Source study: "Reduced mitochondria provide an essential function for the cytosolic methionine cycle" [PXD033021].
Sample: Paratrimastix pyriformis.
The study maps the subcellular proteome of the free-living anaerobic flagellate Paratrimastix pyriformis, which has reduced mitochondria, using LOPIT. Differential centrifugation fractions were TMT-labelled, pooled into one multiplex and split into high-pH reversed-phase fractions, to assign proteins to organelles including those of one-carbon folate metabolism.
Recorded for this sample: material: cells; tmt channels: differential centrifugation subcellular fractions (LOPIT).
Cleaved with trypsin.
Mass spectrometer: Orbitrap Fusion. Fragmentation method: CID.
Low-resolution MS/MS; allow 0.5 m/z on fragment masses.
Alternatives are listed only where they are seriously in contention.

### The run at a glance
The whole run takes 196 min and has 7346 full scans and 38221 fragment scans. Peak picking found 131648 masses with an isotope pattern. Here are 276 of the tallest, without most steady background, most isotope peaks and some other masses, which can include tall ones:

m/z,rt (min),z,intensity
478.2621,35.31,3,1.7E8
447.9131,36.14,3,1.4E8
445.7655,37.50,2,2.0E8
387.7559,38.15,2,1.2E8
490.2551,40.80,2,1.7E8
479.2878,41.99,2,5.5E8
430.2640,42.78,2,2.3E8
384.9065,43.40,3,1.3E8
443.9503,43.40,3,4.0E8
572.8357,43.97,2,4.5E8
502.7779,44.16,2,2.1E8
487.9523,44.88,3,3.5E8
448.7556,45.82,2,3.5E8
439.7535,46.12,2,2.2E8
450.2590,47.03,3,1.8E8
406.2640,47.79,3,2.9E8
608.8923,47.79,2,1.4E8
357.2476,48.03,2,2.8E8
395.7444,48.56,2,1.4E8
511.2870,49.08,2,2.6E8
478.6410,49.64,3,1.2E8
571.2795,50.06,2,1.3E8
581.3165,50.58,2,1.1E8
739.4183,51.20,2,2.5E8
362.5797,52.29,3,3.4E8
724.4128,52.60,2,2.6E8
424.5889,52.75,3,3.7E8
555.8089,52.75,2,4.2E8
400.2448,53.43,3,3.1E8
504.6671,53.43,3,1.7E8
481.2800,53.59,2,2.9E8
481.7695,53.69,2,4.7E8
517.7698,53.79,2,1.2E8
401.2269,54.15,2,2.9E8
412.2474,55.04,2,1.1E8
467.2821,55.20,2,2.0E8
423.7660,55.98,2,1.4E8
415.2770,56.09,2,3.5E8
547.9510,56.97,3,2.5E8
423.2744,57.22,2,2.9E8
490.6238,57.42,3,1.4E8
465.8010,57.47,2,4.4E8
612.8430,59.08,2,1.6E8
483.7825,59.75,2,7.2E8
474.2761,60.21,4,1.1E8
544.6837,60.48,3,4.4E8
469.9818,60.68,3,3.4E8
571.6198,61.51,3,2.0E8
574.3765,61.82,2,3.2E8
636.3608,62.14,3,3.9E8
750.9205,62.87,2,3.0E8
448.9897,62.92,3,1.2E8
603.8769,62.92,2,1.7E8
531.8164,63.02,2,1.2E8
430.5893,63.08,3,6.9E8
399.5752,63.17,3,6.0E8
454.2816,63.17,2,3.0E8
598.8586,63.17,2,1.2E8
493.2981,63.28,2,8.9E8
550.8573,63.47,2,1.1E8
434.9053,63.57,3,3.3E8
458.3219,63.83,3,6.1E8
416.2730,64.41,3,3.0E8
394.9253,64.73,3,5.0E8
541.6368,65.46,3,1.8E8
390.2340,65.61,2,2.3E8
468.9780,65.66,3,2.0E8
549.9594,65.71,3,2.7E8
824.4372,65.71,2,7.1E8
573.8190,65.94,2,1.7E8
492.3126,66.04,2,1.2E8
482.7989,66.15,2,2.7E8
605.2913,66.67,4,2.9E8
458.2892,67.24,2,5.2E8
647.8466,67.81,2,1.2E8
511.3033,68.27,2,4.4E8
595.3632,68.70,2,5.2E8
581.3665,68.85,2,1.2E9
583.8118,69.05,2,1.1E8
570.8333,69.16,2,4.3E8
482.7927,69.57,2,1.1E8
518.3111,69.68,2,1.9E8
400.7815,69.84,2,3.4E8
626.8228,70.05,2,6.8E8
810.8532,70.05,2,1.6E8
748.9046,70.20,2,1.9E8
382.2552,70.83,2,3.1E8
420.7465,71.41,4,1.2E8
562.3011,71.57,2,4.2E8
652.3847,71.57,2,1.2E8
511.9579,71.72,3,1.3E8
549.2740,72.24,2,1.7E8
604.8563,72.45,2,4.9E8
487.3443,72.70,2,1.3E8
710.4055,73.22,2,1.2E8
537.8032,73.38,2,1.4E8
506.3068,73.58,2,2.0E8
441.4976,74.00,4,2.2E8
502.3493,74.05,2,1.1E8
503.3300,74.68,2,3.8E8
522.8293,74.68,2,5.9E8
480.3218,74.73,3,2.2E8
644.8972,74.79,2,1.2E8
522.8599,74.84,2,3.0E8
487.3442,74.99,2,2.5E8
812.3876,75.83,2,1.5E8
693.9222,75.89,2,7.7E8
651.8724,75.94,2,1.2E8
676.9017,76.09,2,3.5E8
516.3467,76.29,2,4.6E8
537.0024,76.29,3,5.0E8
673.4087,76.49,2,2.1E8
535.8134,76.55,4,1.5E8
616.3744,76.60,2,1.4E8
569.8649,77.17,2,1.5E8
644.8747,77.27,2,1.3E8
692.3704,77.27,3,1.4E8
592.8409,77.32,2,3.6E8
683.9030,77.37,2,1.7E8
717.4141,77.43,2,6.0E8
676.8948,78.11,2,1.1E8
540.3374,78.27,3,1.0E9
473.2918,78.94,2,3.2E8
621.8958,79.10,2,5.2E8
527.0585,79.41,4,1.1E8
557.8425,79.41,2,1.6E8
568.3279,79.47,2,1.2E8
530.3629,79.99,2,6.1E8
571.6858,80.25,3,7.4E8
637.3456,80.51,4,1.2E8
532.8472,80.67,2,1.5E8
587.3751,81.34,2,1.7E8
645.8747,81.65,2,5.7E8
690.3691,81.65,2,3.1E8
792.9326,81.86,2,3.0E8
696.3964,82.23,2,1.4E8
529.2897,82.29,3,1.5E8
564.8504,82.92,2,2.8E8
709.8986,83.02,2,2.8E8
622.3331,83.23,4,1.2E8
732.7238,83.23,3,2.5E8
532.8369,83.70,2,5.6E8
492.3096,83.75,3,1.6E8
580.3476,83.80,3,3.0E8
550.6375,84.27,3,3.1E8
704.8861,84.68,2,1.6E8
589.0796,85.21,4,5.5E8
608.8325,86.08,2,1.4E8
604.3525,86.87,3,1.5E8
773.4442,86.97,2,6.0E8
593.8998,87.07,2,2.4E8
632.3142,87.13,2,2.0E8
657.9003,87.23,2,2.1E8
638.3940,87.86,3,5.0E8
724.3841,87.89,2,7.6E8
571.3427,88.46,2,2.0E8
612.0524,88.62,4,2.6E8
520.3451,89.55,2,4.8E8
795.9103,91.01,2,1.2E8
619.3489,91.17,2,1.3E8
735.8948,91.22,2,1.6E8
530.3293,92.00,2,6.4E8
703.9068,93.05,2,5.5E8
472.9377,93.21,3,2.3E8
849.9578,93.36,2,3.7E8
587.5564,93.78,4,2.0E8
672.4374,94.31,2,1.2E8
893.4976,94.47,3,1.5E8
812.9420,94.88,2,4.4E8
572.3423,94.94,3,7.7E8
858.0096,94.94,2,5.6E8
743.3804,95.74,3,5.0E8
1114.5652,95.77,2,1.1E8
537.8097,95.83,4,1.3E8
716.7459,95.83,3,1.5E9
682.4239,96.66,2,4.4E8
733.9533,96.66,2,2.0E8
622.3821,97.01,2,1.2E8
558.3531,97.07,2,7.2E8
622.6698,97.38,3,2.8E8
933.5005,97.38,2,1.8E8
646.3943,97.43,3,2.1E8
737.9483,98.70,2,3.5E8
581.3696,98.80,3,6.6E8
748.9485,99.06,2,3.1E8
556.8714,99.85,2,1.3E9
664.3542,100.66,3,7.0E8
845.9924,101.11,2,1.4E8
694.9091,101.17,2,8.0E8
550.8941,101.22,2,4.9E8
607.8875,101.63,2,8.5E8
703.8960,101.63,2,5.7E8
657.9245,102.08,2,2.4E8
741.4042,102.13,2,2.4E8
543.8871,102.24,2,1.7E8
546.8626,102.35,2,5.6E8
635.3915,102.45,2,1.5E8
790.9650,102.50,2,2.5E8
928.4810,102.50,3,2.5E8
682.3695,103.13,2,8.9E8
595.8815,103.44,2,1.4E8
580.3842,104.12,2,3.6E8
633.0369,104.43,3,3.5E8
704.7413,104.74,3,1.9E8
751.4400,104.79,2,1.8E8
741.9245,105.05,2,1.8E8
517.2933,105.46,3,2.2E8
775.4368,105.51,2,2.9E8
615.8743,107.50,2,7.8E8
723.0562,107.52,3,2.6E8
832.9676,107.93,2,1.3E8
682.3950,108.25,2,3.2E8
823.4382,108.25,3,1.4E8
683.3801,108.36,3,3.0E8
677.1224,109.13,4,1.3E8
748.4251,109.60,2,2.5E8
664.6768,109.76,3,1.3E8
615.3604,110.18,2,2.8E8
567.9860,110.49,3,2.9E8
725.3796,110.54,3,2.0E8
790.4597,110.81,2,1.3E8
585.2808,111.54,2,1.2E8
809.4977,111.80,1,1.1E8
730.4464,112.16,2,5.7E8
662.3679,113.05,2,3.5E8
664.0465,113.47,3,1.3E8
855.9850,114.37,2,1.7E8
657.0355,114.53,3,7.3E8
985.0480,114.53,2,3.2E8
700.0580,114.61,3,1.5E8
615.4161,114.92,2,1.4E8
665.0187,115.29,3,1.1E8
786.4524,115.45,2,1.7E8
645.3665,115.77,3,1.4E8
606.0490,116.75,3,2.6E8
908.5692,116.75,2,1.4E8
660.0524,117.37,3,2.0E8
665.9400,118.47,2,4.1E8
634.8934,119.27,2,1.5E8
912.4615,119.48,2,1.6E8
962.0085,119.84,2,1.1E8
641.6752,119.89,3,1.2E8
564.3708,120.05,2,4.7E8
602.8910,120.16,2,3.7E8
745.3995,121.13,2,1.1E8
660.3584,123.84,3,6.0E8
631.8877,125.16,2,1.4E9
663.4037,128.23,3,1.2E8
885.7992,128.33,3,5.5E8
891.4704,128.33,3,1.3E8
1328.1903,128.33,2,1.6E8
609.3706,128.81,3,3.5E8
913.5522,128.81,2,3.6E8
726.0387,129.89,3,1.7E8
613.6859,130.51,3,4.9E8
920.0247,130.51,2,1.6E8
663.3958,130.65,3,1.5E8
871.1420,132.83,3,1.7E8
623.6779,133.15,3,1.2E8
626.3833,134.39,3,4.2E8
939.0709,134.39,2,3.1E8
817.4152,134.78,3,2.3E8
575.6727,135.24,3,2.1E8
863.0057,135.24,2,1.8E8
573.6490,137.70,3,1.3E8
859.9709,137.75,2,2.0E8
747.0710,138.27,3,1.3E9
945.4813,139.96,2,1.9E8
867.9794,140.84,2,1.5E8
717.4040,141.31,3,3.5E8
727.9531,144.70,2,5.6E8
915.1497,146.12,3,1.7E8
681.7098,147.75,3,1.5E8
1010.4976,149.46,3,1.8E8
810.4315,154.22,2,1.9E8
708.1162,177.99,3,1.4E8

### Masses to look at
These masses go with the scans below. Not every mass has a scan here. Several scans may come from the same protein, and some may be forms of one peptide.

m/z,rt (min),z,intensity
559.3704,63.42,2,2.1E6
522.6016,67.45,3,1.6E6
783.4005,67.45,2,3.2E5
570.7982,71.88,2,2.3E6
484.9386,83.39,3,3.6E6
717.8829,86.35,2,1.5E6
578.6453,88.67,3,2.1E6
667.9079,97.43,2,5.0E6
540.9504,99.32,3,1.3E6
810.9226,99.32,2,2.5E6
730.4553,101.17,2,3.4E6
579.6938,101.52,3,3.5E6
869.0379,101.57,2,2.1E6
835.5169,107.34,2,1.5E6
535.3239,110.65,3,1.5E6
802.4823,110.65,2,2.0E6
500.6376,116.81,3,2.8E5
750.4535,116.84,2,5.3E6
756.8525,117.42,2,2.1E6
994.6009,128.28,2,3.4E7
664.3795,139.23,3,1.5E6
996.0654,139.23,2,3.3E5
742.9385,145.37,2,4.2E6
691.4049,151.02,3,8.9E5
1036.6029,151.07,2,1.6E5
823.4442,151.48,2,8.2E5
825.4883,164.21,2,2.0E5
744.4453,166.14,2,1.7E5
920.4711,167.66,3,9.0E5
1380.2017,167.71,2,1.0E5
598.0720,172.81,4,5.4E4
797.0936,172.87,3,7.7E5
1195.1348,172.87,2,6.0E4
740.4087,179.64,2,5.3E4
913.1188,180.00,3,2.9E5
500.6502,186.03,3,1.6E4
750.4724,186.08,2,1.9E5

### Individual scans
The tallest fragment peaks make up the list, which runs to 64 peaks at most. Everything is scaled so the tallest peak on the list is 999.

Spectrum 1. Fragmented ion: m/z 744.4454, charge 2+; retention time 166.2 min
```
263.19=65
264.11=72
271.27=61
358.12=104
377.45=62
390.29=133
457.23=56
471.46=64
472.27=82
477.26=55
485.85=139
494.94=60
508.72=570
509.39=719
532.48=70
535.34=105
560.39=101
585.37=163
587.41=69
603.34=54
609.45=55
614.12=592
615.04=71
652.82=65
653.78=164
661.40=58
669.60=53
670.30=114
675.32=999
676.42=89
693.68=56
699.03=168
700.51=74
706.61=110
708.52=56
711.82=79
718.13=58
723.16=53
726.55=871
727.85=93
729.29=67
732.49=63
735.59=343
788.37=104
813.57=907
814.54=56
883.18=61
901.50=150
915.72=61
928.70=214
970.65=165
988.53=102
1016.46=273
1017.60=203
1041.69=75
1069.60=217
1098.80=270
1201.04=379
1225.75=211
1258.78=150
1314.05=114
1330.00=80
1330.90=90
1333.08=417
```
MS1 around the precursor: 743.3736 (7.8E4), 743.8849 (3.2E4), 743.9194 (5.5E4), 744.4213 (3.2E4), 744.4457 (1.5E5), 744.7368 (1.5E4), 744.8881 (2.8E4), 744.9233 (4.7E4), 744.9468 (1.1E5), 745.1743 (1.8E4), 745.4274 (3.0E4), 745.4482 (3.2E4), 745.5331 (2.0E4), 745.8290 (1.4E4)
Suggested sequence: (tmt)-C(cam)GLDLLSVLLR
Confidence in the match: very high
Other candidates: none
From: E3 ubiquitin-protein ligase (PAPYR_5673, A0ABQ8UGX6)
Assigned peaks: y2-NH3 at 271.27, b1 at 390.29, a3 at 532.48, b3 at 560.39, y5 at 587.41, b4 at 675.32, b4 13C at 676.42, y6 at 700.51, precursor-H2O++ at 735.59, b5 at 788.37, y7 at 813.57, y7 13C at 814.54, b6 at 901.50, y8 at 928.70, b7-H2O at 970.65, b7 at 988.53, y9 at 1041.69, b8-H2O at 1069.60, y10 at 1098.80, b9 at 1201.04, b10 at 1314.05

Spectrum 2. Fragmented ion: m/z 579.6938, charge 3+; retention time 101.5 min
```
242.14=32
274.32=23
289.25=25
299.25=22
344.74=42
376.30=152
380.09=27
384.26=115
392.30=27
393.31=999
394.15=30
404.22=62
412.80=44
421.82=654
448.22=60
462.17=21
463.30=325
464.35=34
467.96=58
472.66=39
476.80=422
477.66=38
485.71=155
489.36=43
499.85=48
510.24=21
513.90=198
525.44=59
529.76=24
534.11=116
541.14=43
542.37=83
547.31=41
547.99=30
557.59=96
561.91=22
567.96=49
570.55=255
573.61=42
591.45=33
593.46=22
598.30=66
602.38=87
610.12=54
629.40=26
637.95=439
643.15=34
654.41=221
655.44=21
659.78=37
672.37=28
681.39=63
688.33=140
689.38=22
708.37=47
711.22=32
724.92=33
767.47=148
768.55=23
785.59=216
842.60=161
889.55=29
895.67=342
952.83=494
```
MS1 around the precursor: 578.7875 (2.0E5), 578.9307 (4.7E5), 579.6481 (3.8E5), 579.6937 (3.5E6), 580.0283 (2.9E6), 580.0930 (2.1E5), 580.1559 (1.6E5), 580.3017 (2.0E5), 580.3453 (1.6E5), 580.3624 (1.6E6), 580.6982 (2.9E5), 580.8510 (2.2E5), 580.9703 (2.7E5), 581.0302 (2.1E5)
Suggested sequence: (tmt)-TPLIIQGPPGASK(tmt)
Confidence in the match: very high
Other candidates: none
From: E3 ubiquitin-protein ligase (PAPYR_5673, A0ABQ8UGX6)
Assigned peaks: y1 at 376.30, y6-H2O++ or b5++ at 384.26, y6++ at 393.31, y7++ at 421.82, y2 at 463.30, y2 13C at 464.35, b7++ at 476.80, y8++ at 485.71, y3 or y9-NH3++ at 534.11, y9++ at 542.37, y4 at 591.45, b10++ at 602.38, b11++ at 637.95, b4 at 654.41, y5 at 688.33, y5 13C at 689.38, b5 at 767.47, b5 13C at 768.55, y6 at 785.59, y7 at 842.60, b6 at 895.67, b7 at 952.83

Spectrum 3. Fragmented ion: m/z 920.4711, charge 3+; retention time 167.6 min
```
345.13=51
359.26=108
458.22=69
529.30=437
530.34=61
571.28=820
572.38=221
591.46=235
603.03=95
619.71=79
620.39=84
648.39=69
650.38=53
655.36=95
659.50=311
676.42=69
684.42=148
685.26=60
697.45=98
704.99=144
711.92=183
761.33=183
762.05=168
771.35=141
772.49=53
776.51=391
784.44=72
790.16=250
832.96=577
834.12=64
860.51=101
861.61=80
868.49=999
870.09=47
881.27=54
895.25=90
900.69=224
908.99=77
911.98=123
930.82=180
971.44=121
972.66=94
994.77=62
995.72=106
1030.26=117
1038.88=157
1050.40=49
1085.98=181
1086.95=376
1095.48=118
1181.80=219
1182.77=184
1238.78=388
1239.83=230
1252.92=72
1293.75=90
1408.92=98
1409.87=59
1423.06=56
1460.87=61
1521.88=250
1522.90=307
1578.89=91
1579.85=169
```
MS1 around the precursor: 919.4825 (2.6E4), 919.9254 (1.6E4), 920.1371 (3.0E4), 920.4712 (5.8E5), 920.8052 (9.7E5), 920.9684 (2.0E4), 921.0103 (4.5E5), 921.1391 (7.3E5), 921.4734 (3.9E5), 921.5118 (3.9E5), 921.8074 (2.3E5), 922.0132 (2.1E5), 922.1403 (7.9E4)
Suggested sequence: (tmt)-DLAPAYC(cam)DC(cam)LLGPLAESLPDALR
Confidence in the match: very high
Other candidates: none
From: E3 ubiquitin-protein ligase (PAPYR_5673, A0ABQ8UGX6)
Assigned peaks: b1 at 345.13, y3 at 359.26, b2 at 458.22, b3 at 529.30, b3 13C at 530.34, y5 at 571.28, y5 13C at 572.38, y11++ at 591.46, b9++ at 648.39, y13++ at 676.42, y6 at 684.42, y6 13C at 685.26, b5 at 697.45, b10++ at 704.99, b11++ at 761.33, y7 at 771.35, y7 13C at 772.49, b12++ at 790.16, b6 at 860.51, b14++ at 895.25, y8 at 900.69, b15++ at 930.82, y9 at 971.44, b17++ at 1038.88, b18++ at 1095.48, y11 at 1181.80, y11 13C at 1182.77, y12 at 1238.78, y12 13C at 1239.83, b10 at 1408.92, b10 13C at 1409.87, b11 at 1521.88, b12 at 1578.89

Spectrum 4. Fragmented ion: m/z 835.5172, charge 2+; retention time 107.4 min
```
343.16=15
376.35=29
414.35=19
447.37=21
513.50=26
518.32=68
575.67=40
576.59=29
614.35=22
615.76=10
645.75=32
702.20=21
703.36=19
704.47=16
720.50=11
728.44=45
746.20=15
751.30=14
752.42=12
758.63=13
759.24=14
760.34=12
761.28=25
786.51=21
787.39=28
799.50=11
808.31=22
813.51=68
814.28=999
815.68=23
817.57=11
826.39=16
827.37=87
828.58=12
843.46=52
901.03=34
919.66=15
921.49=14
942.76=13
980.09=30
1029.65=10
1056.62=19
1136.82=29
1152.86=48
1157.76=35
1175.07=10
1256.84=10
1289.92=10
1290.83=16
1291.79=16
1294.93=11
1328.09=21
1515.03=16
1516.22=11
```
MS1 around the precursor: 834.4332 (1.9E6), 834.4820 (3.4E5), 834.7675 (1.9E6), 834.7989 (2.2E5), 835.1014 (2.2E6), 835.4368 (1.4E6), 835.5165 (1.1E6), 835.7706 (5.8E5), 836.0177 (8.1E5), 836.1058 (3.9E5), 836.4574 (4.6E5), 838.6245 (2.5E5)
Suggested sequence: (tmt)-IAVTNVPLDAAK(tmt)
Confidence in the match: very high
Other candidates: none
From: E3 ubiquitin-protein ligase (PAPYR_5673, A0ABQ8UGX6)
Assigned peaks: y1 at 376.35, y2 at 447.37, b3 at 513.50, y3 at 518.32, b4 at 614.35, y6 at 843.46, b9 at 1152.86, y9 at 1157.76

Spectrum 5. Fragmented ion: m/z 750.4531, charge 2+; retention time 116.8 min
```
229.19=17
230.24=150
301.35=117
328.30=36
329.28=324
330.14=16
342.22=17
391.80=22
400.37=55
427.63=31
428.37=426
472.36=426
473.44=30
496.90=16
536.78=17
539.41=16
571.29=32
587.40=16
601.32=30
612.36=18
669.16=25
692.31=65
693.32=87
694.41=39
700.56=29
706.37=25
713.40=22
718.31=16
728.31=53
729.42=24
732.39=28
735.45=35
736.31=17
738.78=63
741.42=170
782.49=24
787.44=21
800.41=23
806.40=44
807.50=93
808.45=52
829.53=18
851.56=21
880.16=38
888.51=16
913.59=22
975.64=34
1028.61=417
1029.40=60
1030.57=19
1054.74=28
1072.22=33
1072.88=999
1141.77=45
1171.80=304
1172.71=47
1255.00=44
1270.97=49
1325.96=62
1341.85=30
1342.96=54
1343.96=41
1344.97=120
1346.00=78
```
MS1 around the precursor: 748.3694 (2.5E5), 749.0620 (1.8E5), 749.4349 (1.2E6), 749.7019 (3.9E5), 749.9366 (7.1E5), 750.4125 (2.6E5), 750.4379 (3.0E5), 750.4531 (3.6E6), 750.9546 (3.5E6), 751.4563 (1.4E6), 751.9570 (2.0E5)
Suggested sequence: (tmt)-VVPSTSIDLLAR
Confidence in the match: very high
Other candidates: none
From: E3 ubiquitin-protein ligase (PAPYR_5673, A0ABQ8UGX6)
Assigned peaks: y2-NH3 at 229.19, a1 at 301.35, b1 at 329.28, a2 at 400.37, b2 at 428.37, y4 at 472.36, y4 13C at 473.44, y5 at 587.40, y6 at 700.56, b5 at 713.40, precursor-H2O++ at 741.42, b6-H2O at 782.49, b6 at 800.41, b7 at 913.59, y9 at 975.64, b8 at 1028.61, y10-H2O at 1054.74, y10 at 1072.88, b9 at 1141.77, y11 at 1171.80, y11 13C at 1172.71, b11 at 1325.96

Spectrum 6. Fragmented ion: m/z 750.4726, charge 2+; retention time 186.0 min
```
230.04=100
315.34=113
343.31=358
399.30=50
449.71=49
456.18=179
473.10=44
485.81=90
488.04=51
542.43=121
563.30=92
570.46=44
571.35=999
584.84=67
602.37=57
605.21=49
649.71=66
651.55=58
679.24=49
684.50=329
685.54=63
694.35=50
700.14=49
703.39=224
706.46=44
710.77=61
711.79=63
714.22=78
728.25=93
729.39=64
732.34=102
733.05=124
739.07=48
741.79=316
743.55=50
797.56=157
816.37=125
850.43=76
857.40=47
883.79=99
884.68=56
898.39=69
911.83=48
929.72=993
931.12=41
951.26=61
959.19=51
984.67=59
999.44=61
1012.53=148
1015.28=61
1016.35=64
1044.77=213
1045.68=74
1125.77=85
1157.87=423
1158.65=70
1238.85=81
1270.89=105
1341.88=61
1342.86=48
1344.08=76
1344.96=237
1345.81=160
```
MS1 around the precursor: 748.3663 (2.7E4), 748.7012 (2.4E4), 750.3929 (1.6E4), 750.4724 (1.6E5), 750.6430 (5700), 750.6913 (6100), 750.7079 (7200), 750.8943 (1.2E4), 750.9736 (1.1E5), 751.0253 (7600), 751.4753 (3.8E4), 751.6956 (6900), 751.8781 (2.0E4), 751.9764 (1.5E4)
Suggested sequence: (tmt)-LIDLITNLLSR
Confidence in the match: very high
Other candidates: none
From: E3 ubiquitin-protein ligase (PAPYR_5673, A0ABQ8UGX6)
Assigned peaks: a1 at 315.34, b1 at 343.31, b2 at 456.18, b3 at 571.35, y5 at 602.37, b4 at 684.50, y6 at 703.39, precursor-H2O++ at 741.79, b5 at 797.56, y7 at 816.37, y8 at 929.72, a7 at 984.67, b7 at 1012.53, y9 at 1044.77, y9 13C at 1045.68, b8 at 1125.77, y10 at 1157.87, b9 at 1238.85

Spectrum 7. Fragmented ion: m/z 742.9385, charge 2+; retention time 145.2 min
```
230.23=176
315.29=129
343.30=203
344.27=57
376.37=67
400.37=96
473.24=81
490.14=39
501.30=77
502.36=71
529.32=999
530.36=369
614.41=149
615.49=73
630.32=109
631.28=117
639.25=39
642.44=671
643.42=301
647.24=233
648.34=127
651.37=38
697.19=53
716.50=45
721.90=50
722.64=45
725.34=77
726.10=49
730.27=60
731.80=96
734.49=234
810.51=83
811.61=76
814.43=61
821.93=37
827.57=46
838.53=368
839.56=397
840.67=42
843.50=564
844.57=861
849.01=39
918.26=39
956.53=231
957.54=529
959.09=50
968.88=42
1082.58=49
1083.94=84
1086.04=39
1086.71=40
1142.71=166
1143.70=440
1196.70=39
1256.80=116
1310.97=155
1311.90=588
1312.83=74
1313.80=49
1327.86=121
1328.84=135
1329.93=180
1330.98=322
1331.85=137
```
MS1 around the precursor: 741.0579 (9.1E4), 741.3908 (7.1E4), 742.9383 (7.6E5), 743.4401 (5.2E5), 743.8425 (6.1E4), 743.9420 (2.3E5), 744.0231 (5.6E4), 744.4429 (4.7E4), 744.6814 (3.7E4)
Suggested sequence: (tmt)-LGEIPVPFLDR
Confidence in the match: high
Other candidates: none
From: E3 ubiquitin-protein ligase (PAPYR_5673, A0ABQ8UGX6)
Assigned peaks: a1 at 315.29, b1 at 343.30, b2 at 400.37, a3 at 501.30, b3 at 529.32, b3 13C at 530.36, a4 at 614.41, y5-NH3 at 630.32, b4 at 642.44, b4 13C at 643.42, y5 at 647.24, y5 13C at 648.34, a6 at 810.51, b6 at 838.53, y7 at 843.50, y8 at 956.53, b8 at 1082.58, y10 at 1142.71

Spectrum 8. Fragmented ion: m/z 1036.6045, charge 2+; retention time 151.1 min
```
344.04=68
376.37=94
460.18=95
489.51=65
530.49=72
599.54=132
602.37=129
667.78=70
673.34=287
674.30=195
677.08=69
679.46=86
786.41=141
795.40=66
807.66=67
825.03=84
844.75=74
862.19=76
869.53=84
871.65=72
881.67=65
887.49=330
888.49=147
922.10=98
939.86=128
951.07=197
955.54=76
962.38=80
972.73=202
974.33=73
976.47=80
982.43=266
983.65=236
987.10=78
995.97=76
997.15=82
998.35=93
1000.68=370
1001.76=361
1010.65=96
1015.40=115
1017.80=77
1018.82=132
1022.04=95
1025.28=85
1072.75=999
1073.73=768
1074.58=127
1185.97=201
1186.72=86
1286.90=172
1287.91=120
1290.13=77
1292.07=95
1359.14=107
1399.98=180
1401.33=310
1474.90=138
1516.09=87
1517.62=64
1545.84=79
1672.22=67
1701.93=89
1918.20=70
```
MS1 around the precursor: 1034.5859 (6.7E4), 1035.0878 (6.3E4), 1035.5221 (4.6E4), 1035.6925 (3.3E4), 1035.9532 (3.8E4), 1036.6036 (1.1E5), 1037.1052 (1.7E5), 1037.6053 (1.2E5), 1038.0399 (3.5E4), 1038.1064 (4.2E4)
Suggested sequence: (tmt)-AAWDLTLPAGNMLIK(tmt)
Confidence in the match: very high
Other candidates: none
From: E3 ubiquitin-protein ligase (PAPYR_5673, A0ABQ8UGX6)
Assigned peaks: y1 at 376.37, y2 at 489.51, a3 at 530.49, y3 at 602.37, b4 at 673.34, b5 at 786.41, b6-H2O at 869.53, b6 at 887.49, b6 13C at 888.49, a7 at 972.73, b7 at 1000.68, y8 at 1072.75, y8 13C at 1073.73, y9 at 1185.97, y10 at 1286.90, y10 13C at 1287.91, y11 at 1399.98

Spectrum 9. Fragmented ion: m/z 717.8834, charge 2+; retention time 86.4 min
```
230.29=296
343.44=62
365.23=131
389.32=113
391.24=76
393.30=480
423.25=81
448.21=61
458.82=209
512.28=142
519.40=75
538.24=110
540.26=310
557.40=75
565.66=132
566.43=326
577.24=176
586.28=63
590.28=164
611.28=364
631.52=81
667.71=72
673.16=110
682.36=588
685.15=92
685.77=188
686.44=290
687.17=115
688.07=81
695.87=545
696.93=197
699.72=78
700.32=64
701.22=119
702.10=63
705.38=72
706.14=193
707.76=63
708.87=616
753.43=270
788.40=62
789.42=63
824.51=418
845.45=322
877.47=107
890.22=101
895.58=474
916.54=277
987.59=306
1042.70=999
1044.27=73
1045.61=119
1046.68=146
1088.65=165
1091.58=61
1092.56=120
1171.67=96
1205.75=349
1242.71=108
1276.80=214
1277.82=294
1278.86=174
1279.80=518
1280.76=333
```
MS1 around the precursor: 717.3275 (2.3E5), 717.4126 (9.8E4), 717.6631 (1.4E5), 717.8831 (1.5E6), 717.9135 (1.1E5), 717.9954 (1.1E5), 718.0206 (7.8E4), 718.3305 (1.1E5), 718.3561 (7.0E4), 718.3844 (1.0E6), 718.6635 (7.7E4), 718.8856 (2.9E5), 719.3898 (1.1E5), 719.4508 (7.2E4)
Suggested sequence: (tmt)-YFAAYAATTAR
Confidence in the match: very high
Other candidates: none
From: E3 ubiquitin-protein ligase (PAPYR_5673, A0ABQ8UGX6)
Assigned peaks: a1 at 365.23, b1 at 393.30, y4 at 448.21, a2 at 512.28, y5 at 519.40, b2 at 540.26, y6 at 590.28, b3 at 611.28, b4 at 682.36, precursor-H2O++ at 708.87, y7 at 753.43, y8 at 824.51, b5 at 845.45, y9-H2O at 877.47, y9 at 895.58, b6 at 916.54, b7 at 987.59, y10 at 1042.70, b8 at 1088.65, b9-H2O at 1171.67, b10-H2O at 1242.71

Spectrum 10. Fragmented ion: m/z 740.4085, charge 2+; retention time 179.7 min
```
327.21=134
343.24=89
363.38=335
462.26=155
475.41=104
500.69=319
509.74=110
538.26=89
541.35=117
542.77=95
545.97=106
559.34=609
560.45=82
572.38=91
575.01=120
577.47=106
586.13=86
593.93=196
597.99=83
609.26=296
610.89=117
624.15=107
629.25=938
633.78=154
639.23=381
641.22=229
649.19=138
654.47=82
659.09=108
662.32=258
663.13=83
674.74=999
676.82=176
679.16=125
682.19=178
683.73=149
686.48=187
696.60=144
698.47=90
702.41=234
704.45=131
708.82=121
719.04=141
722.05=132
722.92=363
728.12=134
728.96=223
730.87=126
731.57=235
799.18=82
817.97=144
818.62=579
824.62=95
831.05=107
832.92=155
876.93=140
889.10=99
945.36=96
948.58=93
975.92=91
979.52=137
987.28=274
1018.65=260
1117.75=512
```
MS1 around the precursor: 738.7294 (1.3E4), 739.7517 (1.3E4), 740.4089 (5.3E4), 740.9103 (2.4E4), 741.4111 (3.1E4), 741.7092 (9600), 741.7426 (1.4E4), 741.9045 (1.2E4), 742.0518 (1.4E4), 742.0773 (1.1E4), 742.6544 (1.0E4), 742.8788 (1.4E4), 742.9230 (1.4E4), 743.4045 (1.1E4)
Suggested sequence: (tmt)-ENVFVSIVC(cam)AL
Confidence in the match: very high
Other candidates: none
From: E3 ubiquitin-protein ligase (PAPYR_5673, A0ABQ8UGX6)
Assigned peaks: y3 at 363.38, y4 at 462.26, b3 at 572.38, y6 at 662.32, y6 13C at 663.13, b4-NH3 at 702.41, precursor-H2O++ at 731.57, b5 at 818.62, b7 at 1018.65, b8 at 1117.75

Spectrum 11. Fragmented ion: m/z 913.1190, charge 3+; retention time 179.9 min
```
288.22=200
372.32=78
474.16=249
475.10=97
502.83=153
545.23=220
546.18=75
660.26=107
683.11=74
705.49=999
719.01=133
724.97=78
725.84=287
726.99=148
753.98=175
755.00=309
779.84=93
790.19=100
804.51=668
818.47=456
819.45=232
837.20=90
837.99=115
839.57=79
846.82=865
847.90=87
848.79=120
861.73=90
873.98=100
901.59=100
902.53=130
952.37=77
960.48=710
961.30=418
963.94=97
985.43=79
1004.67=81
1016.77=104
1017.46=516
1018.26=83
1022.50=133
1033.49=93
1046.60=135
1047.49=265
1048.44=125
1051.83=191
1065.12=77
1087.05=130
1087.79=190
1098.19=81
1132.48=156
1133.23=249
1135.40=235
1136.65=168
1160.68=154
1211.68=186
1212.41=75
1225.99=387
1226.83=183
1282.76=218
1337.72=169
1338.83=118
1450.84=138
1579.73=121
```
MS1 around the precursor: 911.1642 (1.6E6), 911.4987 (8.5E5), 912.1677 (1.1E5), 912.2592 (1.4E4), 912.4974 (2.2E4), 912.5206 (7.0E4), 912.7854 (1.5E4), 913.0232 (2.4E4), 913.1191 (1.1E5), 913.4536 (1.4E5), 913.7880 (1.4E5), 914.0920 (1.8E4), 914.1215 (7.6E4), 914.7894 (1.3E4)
Suggested sequence: (tmt)-TC(cam)GEEDTLSDLQLEVLC(cam)AWLR
Confidence in the match: very high
Other candidates: none
From: E3 ubiquitin-protein ligase (PAPYR_5673, A0ABQ8UGX6)
Assigned peaks: y2 at 288.22, y3 at 474.16, y3 13C at 475.10, y4 at 545.23, y4 13C at 546.18, b10-H2O++ or b4-NH3 at 660.26, y5 at 705.49, b11++ at 725.84, b12++ at 790.19, y6 at 818.47, y6 13C at 819.45, b13++ at 846.82, b15++ at 960.48, b16++ at 1017.46, b7 at 1022.50, y8 at 1046.60, b18++ at 1132.48, b8 at 1135.40, b19++ at 1225.99, b10 at 1337.72, b10 13C at 1338.83, b11 at 1450.84

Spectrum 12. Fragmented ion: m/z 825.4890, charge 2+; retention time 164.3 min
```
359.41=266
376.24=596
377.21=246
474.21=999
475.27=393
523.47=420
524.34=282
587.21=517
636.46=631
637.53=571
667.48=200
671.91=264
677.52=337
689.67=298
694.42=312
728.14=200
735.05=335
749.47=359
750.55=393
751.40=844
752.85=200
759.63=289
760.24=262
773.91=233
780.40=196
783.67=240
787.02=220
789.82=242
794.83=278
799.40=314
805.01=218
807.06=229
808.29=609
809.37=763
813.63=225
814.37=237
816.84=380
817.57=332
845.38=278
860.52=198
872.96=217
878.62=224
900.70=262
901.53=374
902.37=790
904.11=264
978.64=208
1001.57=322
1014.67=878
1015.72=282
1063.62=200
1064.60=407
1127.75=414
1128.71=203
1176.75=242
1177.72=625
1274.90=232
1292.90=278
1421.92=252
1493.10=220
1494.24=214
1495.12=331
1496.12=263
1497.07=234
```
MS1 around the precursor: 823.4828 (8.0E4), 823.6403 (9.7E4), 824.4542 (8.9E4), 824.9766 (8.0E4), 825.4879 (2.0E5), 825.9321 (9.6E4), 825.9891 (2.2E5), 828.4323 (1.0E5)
Suggested sequence: (tmt)-EDLWQILFK(tmt)
Confidence in the match: very high
Other candidates: none
From: E3 ubiquitin-protein ligase (PAPYR_5673, A0ABQ8UGX6)
Assigned peaks: b1 or y1-NH3 at 359.41, y1 at 376.24, b2 at 474.21, b2 13C at 475.27, y2 at 523.47, b3 at 587.21, y3 at 636.46, y4 at 749.47, precursor-H2O++ at 816.84, y5-NH3 at 860.52, b5 at 901.53, b6 at 1014.67, b6 13C at 1015.72, y6 at 1063.62, b7 at 1127.75, b7 13C at 1128.71, y7 at 1176.75, b8 or y8-NH3 at 1274.90

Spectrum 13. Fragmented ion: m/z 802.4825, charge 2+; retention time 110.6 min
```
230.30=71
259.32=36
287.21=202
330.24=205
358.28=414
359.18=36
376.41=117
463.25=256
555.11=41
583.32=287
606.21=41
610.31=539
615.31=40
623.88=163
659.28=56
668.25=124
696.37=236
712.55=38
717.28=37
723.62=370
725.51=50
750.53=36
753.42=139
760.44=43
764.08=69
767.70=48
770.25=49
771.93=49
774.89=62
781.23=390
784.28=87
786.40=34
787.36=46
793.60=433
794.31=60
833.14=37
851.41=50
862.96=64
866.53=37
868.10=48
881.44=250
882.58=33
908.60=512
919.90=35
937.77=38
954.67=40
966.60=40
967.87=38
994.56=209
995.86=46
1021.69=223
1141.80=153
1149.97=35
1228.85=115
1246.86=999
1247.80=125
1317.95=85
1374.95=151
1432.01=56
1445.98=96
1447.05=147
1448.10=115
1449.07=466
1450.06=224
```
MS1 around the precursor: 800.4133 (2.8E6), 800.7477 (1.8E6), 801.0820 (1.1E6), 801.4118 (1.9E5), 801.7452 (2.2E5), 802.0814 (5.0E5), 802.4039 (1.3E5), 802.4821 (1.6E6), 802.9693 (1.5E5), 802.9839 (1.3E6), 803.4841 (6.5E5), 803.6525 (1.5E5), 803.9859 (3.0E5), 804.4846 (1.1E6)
Suggested sequence: (tmt)-GAPQLGQIFSK(tmt)
Confidence in the match: very high
Other candidates: none
From: E3 ubiquitin-protein ligase (PAPYR_5673, A0ABQ8UGX6)
Assigned peaks: a1 at 259.32, b1 at 287.21, a2 at 330.24, b2 at 358.28, y1 at 376.41, y2 at 463.25, b4 at 583.32, y3 at 610.31, y9++ at 623.88, b5 at 696.37, y4 at 723.62, a6 at 725.51, b6 at 753.42, precursor-H2O++ at 793.60, y5 at 851.41, b7 at 881.44, b7 13C at 882.58, y6 at 908.60, a8 at 966.60, b8 at 994.56, y7 at 1021.69, b9 at 1141.80, b10 or y9-H2O at 1228.85, y9 at 1246.86, y9 13C at 1247.80, y10 at 1317.95

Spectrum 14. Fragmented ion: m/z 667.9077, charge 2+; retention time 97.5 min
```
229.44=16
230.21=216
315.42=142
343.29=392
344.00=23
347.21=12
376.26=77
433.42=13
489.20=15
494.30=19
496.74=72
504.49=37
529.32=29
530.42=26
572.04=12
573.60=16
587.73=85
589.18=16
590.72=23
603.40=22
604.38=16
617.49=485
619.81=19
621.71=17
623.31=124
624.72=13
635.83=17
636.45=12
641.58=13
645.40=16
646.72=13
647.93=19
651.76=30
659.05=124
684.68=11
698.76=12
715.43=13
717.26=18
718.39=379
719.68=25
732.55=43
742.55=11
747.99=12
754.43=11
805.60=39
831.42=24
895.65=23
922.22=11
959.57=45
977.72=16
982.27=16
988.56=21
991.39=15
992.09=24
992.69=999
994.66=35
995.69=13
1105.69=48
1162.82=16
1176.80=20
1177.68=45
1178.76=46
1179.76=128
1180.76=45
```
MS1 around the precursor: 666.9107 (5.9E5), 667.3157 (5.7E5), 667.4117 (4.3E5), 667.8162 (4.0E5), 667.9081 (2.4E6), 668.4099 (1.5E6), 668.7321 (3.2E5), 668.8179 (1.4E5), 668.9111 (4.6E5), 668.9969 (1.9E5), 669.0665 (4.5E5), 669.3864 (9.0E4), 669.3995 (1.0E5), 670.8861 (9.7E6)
Suggested sequence: (tmt)-LPYDLQK(tmt)
Confidence in the match: very high
Other candidates: none
From: E3 ubiquitin-protein ligase (PAPYR_5673, A0ABQ8UGX6)
Assigned peaks: a1 at 315.42, b1 at 343.29, y1 at 376.26, y6++ at 496.74, y2 at 504.49, b3 at 603.40, y3 at 617.49, precursor-H2O++ at 659.05, b4 at 718.39, y4 at 732.55, b5 at 831.42, y5 at 895.65, b6 at 959.57, y6 at 992.69

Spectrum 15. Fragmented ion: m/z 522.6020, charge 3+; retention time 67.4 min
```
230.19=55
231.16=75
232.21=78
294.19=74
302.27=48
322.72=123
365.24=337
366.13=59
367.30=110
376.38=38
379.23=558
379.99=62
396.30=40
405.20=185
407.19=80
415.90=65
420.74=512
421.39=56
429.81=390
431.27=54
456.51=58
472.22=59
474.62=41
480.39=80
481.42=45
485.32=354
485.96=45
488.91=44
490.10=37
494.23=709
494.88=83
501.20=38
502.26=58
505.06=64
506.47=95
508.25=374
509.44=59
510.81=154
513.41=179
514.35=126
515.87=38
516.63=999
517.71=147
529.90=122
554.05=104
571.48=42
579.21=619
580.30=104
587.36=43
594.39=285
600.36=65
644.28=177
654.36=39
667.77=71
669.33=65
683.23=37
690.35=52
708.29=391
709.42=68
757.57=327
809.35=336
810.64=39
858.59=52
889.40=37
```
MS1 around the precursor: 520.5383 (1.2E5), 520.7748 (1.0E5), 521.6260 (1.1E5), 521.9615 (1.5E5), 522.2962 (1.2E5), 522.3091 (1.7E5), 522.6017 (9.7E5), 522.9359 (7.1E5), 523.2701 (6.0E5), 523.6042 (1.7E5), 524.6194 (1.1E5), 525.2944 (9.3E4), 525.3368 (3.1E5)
Suggested sequence: (tmt)-HYGGLTEAEFGR
Confidence in the match: very high
Other candidates: none
From: E3 ubiquitin-protein ligase (PAPYR_5673, A0ABQ8UGX6)
Assigned peaks: y2 at 232.21, b4++ at 322.72, b1 at 367.30, y3 at 379.23, y7++ at 405.20, b6-H2O++ at 420.74, b6++ at 429.81, b7-H2O++ at 485.32, b7++ at 494.23, a2 at 502.26, y4 at 508.25, y4 13C at 509.44, precursor-H2O+++ at 516.63, b8++ at 529.90, y5 at 579.21, y5 13C at 580.30, b3 at 587.36, b9++ at 594.39, y11++ at 600.36, b4 at 644.28, b10++ at 667.77, y6 at 708.29, y6 13C at 709.42, b5 at 757.57, y7 at 809.35, b6 at 858.59

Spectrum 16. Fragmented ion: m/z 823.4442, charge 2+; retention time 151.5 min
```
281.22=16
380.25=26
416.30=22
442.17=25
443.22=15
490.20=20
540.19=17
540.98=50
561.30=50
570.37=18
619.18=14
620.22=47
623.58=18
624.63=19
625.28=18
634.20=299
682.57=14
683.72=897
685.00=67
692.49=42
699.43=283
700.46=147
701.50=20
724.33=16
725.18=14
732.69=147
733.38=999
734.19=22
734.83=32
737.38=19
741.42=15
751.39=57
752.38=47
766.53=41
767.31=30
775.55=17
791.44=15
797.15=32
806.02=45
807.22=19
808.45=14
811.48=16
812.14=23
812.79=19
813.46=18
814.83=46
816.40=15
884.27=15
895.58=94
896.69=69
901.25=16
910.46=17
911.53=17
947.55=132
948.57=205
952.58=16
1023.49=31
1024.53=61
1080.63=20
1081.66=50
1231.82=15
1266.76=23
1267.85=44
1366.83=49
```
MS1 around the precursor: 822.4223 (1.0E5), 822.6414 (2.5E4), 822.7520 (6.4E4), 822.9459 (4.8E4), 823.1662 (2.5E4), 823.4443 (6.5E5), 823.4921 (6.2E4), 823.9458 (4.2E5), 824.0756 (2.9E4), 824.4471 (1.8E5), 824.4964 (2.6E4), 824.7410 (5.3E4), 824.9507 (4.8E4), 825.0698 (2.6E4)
Suggested sequence: (tmt)-ADSPVPVGAGWVVY
Confidence in the match: high
Other candidates: none
From: E3 ubiquitin-protein ligase (PAPYR_5673, A0ABQ8UGX6)
Assigned peaks: y3 at 380.25, b2 at 416.30, b5 at 699.43, b5 13C at 700.46, y7 at 751.39, b7 at 895.58, b7 13C at 896.69, y9 at 947.55, b9 at 1023.49, b10 at 1080.63, b11 at 1266.76

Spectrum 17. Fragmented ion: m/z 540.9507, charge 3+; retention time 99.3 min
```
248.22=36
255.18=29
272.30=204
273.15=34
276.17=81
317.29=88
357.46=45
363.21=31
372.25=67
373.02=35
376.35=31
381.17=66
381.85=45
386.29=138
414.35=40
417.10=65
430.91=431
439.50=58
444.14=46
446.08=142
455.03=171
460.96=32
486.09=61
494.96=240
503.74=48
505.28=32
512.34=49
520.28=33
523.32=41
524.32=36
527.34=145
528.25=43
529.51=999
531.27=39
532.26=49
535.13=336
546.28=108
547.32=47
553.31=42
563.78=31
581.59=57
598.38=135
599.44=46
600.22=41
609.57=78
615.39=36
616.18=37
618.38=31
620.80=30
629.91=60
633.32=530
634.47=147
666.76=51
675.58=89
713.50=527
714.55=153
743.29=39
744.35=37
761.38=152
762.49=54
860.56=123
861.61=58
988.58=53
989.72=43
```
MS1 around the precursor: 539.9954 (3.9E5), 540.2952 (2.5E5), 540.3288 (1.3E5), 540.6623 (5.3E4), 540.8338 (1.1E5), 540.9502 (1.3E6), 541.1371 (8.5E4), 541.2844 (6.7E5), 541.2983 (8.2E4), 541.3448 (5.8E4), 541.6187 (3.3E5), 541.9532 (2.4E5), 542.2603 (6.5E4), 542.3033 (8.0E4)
Suggested sequence: (tmt)-ALLADFQSC(cam)NPR
Confidence in the match: very high
Other candidates: none
From: E3 ubiquitin-protein ligase (PAPYR_5673, A0ABQ8UGX6)
Assigned peaks: y2-NH3 at 255.18, y2 at 272.30, y5++ at 317.29, y6++ at 381.17, y3 at 386.29, b2 at 414.35, b6++ at 430.91, y7++ at 455.03, b7++ at 494.96, y8++ at 512.34, b3 at 527.34, b8-H2O++ at 529.51, precursor-H2O+++ at 535.13, y4 at 546.28, y4 13C at 547.32, b4 at 598.38, b4 13C at 599.44, b9++ at 618.38, y5 at 633.32, y5 13C at 634.47, b10++ at 675.58, b5 at 713.50, b5 13C at 714.55, y6 at 761.38, y6 13C at 762.49, b6 at 860.56, b6 13C at 861.61, b7 at 988.58

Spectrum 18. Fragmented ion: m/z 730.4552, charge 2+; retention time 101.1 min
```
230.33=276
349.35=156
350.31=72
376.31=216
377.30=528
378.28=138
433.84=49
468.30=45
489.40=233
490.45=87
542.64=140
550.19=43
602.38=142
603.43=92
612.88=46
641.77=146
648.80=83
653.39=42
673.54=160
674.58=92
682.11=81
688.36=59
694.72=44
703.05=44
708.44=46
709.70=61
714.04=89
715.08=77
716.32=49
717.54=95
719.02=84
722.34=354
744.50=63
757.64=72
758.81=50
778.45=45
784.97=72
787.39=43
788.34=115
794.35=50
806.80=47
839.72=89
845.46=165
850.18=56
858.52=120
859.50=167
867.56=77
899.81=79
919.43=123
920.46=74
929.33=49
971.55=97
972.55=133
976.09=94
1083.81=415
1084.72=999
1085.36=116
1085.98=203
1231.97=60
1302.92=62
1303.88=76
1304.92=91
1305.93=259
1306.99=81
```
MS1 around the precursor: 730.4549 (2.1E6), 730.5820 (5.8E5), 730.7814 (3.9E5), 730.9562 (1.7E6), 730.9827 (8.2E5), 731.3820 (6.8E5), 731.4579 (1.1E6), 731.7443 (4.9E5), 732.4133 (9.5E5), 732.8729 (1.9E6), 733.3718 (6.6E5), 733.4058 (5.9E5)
Suggested sequence: (tmt)-FPQNAAILK(tmt)
Confidence in the match: very high
Other candidates: none
From: E3 ubiquitin-protein ligase (PAPYR_5673, A0ABQ8UGX6)
Assigned peaks: a1 at 349.35, y1 at 376.31, b1 at 377.30, b1 13C at 378.28, y2 at 489.40, y2 13C at 490.45, y8++ at 542.64, b3 at 602.38, y4 at 673.54, y4 13C at 674.58, a4 at 688.36, precursor-NH3++ at 722.34, y5 at 744.50, b5 at 787.39, b6 or y6 at 858.52, b7 at 971.55, y8 at 1083.81, b8 at 1084.72

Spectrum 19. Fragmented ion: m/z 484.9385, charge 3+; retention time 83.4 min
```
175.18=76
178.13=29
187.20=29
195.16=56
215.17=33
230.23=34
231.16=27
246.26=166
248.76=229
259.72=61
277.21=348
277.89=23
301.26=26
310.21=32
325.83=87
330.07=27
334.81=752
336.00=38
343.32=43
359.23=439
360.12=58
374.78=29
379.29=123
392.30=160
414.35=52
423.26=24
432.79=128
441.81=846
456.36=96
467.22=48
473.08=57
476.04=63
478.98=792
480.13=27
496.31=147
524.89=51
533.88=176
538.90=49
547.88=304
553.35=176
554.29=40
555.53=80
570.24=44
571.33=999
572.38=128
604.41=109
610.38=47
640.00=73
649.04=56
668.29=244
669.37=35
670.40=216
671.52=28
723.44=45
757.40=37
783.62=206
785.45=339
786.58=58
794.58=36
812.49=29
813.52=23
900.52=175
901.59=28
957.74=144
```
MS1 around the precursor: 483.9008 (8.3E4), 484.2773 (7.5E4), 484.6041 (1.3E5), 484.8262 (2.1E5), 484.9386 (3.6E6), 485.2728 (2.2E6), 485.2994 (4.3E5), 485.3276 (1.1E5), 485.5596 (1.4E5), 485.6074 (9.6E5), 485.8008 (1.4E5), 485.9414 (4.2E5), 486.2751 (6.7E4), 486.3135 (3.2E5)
Suggested sequence: (tmt)-LLDVDDGHLAR
Confidence in the match: very high
Other candidates: none
From: E3 ubiquitin-protein ligase (PAPYR_5673, A0ABQ8UGX6)
Assigned peaks: y1 at 175.18, y2 at 246.26, y4++ at 248.76, y5++ at 277.21, y6-H2O++ at 325.83, y6++ at 334.81, b1 at 343.32, y3 at 359.23, y3 13C at 360.12, y7++ at 392.30, y8-H2O++ at 432.79, y8++ at 441.81, b2 at 456.36, precursor-H2O+++ at 478.98, y4 at 496.31, b8++ at 547.88, y5 at 553.35, y5 13C at 554.29, b3 at 571.33, b3 13C at 572.38, b9++ at 604.41, b10++ at 640.00, y6 at 668.29, y6 13C at 669.37, b4 at 670.40, b4 13C at 671.52, b5 at 785.45, b5 13C at 786.58, b6 at 900.52, b6 13C at 901.59

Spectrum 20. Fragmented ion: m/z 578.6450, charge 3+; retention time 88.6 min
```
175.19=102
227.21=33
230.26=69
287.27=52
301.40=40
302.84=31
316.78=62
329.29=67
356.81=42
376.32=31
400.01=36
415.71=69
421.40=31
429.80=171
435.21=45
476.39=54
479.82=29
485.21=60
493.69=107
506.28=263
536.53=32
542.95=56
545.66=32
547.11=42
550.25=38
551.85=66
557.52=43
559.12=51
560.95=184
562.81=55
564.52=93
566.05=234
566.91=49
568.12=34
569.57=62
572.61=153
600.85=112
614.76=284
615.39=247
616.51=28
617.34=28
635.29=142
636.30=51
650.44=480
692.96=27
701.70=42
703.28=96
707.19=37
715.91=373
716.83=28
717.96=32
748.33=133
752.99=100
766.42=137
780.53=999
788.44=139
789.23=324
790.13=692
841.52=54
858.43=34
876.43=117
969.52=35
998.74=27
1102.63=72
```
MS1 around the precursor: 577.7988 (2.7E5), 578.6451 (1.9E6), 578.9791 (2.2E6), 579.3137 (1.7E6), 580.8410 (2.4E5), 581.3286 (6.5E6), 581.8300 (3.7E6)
Suggested sequence: (tmt)-VFRPEQLEAMER
Confidence in the match: very high
Other candidates: none
From: E3 ubiquitin-protein ligase (PAPYR_5673, A0ABQ8UGX6)
Assigned peaks: y1 at 175.19, b3++ at 316.78, b1 at 329.29, b5++ or y7-H2O++ at 429.80, y3 at 435.21, b2 at 476.39, b6++ at 493.69, y4 at 506.28, y9++ at 551.85, precursor-H2O+++ at 572.61, b8++ at 614.76, y5 at 635.29, y5 13C at 636.30, b9++ at 650.44, y11++ at 703.28, b10++ at 715.91, y6 at 748.33, b11++ at 780.53, b5-NH3 at 841.52, y7 at 876.43, b6-NH3 at 969.52, y9 at 1102.63

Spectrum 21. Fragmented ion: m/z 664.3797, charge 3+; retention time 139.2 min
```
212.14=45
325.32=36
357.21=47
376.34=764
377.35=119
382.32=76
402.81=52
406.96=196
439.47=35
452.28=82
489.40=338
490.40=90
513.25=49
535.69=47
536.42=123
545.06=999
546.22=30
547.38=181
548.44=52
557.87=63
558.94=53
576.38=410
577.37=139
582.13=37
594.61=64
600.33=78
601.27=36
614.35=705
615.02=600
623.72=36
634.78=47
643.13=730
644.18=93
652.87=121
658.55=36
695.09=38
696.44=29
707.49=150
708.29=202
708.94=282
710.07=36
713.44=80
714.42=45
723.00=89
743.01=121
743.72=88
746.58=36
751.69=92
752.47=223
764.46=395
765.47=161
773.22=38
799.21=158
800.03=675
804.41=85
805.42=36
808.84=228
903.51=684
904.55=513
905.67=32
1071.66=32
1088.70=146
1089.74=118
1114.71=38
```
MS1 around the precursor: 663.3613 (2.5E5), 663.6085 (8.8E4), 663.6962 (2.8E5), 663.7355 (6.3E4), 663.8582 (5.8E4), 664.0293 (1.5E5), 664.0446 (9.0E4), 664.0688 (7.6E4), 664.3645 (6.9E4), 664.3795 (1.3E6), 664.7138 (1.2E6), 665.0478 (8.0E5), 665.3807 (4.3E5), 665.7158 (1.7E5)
Suggested sequence: (tmt)-VFAPC(cam)VPNLGMSLK(tmt)
Confidence in the match: very high
Other candidates: none
From: E3 ubiquitin-protein ligase (PAPYR_5673, A0ABQ8UGX6)
Assigned peaks: y1 at 376.34, y1 13C at 377.35, y6++ at 439.47, b6++ at 452.28, y2 at 489.40, y2 13C at 490.40, y8++ at 545.06, b3 at 547.38, b3 13C at 548.44, b8++ at 557.87, y3 at 576.38, y3 13C at 577.37, y9++ at 594.61, b9++ at 614.35, b10++ at 643.13, y4 at 707.49, b11++ at 708.29, y11++ at 723.00, b12-H2O++ at 743.01, y5-H2O at 746.58, y5 at 764.46, y5 13C at 765.47, b5 at 804.41, b5 13C at 805.42, b13++ at 808.84, b6 at 903.51, y8-NH3 at 1071.66, y8 at 1088.70, y8 13C at 1089.74, b8 at 1114.71

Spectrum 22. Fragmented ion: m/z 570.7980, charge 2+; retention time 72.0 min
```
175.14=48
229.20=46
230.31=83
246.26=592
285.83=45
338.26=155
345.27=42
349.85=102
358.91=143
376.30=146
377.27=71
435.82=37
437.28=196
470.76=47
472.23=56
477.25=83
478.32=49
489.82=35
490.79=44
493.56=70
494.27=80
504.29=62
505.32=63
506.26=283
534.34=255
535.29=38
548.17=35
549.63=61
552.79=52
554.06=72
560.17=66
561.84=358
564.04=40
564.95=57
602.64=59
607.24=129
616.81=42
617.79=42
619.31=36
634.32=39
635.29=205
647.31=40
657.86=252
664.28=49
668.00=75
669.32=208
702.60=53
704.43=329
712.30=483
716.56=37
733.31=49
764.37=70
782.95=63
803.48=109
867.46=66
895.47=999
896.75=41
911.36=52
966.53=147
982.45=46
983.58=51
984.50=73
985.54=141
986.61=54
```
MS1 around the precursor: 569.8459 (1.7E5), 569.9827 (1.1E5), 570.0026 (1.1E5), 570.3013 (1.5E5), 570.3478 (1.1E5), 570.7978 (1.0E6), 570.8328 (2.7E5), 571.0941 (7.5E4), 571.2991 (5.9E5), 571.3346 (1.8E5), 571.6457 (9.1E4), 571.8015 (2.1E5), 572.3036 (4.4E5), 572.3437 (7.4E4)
Suggested sequence: (tmt)-FEYPEAR
Confidence in the match: low
Other candidates: none
From: E3 ubiquitin-protein ligase (PAPYR_5673, A0ABQ8UGX6), if the peptide is right
Assigned peaks: y1 at 175.14, y2-NH3 at 229.20, y2 at 246.26, b1 at 377.27, y4 at 472.23, b2 at 506.26, precursor-H2O++ at 561.84, y5 at 635.29, b3 at 669.32, y6 at 764.37, a5 at 867.46, b5 at 895.47, b6 at 966.53

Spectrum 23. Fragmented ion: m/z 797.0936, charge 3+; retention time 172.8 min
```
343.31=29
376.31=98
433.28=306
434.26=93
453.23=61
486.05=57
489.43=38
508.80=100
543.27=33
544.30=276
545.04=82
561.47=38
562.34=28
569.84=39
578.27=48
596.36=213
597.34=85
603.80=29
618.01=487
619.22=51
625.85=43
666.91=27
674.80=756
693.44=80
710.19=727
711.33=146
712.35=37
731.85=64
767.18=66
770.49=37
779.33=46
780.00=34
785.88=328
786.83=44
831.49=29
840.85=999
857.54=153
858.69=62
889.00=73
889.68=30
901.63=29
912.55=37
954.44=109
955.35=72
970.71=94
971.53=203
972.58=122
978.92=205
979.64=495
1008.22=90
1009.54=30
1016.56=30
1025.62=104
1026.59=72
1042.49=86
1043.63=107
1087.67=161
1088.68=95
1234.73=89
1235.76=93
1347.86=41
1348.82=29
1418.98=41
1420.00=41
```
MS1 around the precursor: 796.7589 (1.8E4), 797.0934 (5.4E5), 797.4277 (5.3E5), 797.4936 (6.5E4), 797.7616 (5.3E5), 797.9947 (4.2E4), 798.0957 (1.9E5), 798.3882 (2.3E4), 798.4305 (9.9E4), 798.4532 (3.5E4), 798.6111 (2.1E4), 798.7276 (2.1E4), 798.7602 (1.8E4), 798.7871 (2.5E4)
Suggested sequence: (tmt)-ILADQMDAFLANFNYGK(tmt)
Confidence in the match: very high
Other candidates: none
From: E3 ubiquitin-protein ligase (PAPYR_5673, A0ABQ8UGX6)
Assigned peaks: b1 at 343.31, y1 at 376.31, y2 at 433.28, y2 13C at 434.26, b7++ at 508.80, b8++ at 544.30, y3 at 596.36, y3 13C at 597.34, b9++ at 618.01, b10++ at 674.80, y4-NH3 at 693.44, b11++ at 710.19, b5 at 770.49, b13-H2O++ at 831.49, b13++ at 840.85, y5 at 857.54, y5 13C at 858.69, b6 at 901.63, y6-NH3 at 954.44, y6-NH3 13C at 955.35, y6 at 971.53, y6 13C at 972.58, b15++ at 978.92, b7 at 1016.56, y7-NH3 at 1025.62, y7-NH3 13C at 1026.59, y7 at 1042.49, b8 at 1087.67, b8 13C at 1088.68, b9 at 1234.73, b10 at 1347.86, b10 13C at 1348.82

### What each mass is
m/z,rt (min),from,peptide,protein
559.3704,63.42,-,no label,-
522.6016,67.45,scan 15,(tmt)-HYGGLTEAEFGR,E3 ubiquitin-protein ligase (A0ABQ8UGX6)
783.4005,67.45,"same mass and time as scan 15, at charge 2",(tmt)-HYGGLTEAEFGR,E3 ubiquitin-protein ligase (A0ABQ8UGX6)
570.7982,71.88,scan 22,(tmt)-FEYPEAR (uncertain),"E3 ubiquitin-protein ligase (A0ABQ8UGX6), if the peptide is right"
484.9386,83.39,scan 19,(tmt)-LLDVDDGHLAR,E3 ubiquitin-protein ligase (A0ABQ8UGX6)
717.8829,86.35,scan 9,(tmt)-YFAAYAATTAR,E3 ubiquitin-protein ligase (A0ABQ8UGX6)
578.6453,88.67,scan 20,(tmt)-VFRPEQLEAMER,E3 ubiquitin-protein ligase (A0ABQ8UGX6)
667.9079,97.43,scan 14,(tmt)-LPYDLQK(tmt),E3 ubiquitin-protein ligase (A0ABQ8UGX6)
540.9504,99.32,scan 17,(tmt)-ALLADFQSC(cam)NPR,E3 ubiquitin-protein ligase (A0ABQ8UGX6)
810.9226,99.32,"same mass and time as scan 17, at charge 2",(tmt)-ALLADFQSC(cam)NPR,E3 ubiquitin-protein ligase (A0ABQ8UGX6)
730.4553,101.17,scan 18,(tmt)-FPQNAAILK(tmt),E3 ubiquitin-protein ligase (A0ABQ8UGX6)
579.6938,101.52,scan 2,(tmt)-TPLIIQGPPGASK(tmt),E3 ubiquitin-protein ligase (A0ABQ8UGX6)
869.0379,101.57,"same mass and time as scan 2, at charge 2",(tmt)-TPLIIQGPPGASK(tmt),E3 ubiquitin-protein ligase (A0ABQ8UGX6)
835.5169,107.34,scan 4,(tmt)-IAVTNVPLDAAK(tmt),E3 ubiquitin-protein ligase (A0ABQ8UGX6)
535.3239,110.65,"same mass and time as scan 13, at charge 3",(tmt)-GAPQLGQIFSK(tmt),E3 ubiquitin-protein ligase (A0ABQ8UGX6)
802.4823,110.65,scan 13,(tmt)-GAPQLGQIFSK(tmt),E3 ubiquitin-protein ligase (A0ABQ8UGX6)
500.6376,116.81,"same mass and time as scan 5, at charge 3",(tmt)-VVPSTSIDLLAR,E3 ubiquitin-protein ligase (A0ABQ8UGX6)
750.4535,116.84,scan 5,(tmt)-VVPSTSIDLLAR,E3 ubiquitin-protein ligase (A0ABQ8UGX6)
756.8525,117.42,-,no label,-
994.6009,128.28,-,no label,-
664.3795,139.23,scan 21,(tmt)-VFAPC(cam)VPNLGMSLK(tmt),E3 ubiquitin-protein ligase (A0ABQ8UGX6)
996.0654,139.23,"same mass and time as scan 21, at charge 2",(tmt)-VFAPC(cam)VPNLGMSLK(tmt),E3 ubiquitin-protein ligase (A0ABQ8UGX6)
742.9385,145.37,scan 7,(tmt)-LGEIPVPFLDR,E3 ubiquitin-protein ligase (A0ABQ8UGX6)
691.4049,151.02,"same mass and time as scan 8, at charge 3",(tmt)-AAWDLTLPAGNMLIK(tmt),E3 ubiquitin-protein ligase (A0ABQ8UGX6)
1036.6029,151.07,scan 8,(tmt)-AAWDLTLPAGNMLIK(tmt),E3 ubiquitin-protein ligase (A0ABQ8UGX6)
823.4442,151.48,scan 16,(tmt)-ADSPVPVGAGWVVY,E3 ubiquitin-protein ligase (A0ABQ8UGX6)
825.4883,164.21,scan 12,(tmt)-EDLWQILFK(tmt),E3 ubiquitin-protein ligase (A0ABQ8UGX6)
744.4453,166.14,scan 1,(tmt)-C(cam)GLDLLSVLLR,E3 ubiquitin-protein ligase (A0ABQ8UGX6)
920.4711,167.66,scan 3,(tmt)-DLAPAYC(cam)DC(cam)LLGPLAESLPDALR,E3 ubiquitin-protein ligase (A0ABQ8UGX6)
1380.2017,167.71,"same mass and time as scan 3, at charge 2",(tmt)-DLAPAYC(cam)DC(cam)LLGPLAESLPDALR,E3 ubiquitin-protein ligase (A0ABQ8UGX6)
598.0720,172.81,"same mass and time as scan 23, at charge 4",(tmt)-ILADQMDAFLANFNYGK(tmt),E3 ubiquitin-protein ligase (A0ABQ8UGX6)
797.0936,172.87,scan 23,(tmt)-ILADQMDAFLANFNYGK(tmt),E3 ubiquitin-protein ligase (A0ABQ8UGX6)
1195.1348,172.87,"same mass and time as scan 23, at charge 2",(tmt)-ILADQMDAFLANFNYGK(tmt),E3 ubiquitin-protein ligase (A0ABQ8UGX6)
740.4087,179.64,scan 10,(tmt)-ENVFVSIVC(cam)AL,E3 ubiquitin-protein ligase (A0ABQ8UGX6)
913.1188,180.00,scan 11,(tmt)-TC(cam)GEEDTLSDLQLEVLC(cam)AWLR,E3 ubiquitin-protein ligase (A0ABQ8UGX6)
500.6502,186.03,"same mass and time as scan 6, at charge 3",(tmt)-LIDLITNLLSR,E3 ubiquitin-protein ligase (A0ABQ8UGX6)
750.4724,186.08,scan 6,(tmt)-LIDLITNLLSR,E3 ubiquitin-protein ligase (A0ABQ8UGX6)

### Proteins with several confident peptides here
- Scans 1, 2, 3, 4, 5, 6, 7, 8, 9, 10, 11, 12, 13, 14, 15, 16, 17, 18, 19, 20, 21 and 23: 22 peptides of E3 ubiquitin-protein ligase (PAPYR_5673, A0ABQ8UGX6). These scans cover residues 6-16, 73-84, 257-267, 285-307, 699-712, 882-890, 1001-1011, 1375-1389, 1455-1465, 1512-1518, 2112-2125, 2190-2200, 2503-2514, 2612-2628, 2638-2648, 2651-2663, 2757-2768, 2871-2882, 2903-2914, 3055-3065, 3487-3495 and 3735-3755 of its 5991 residues. Scan 22 may belong here too.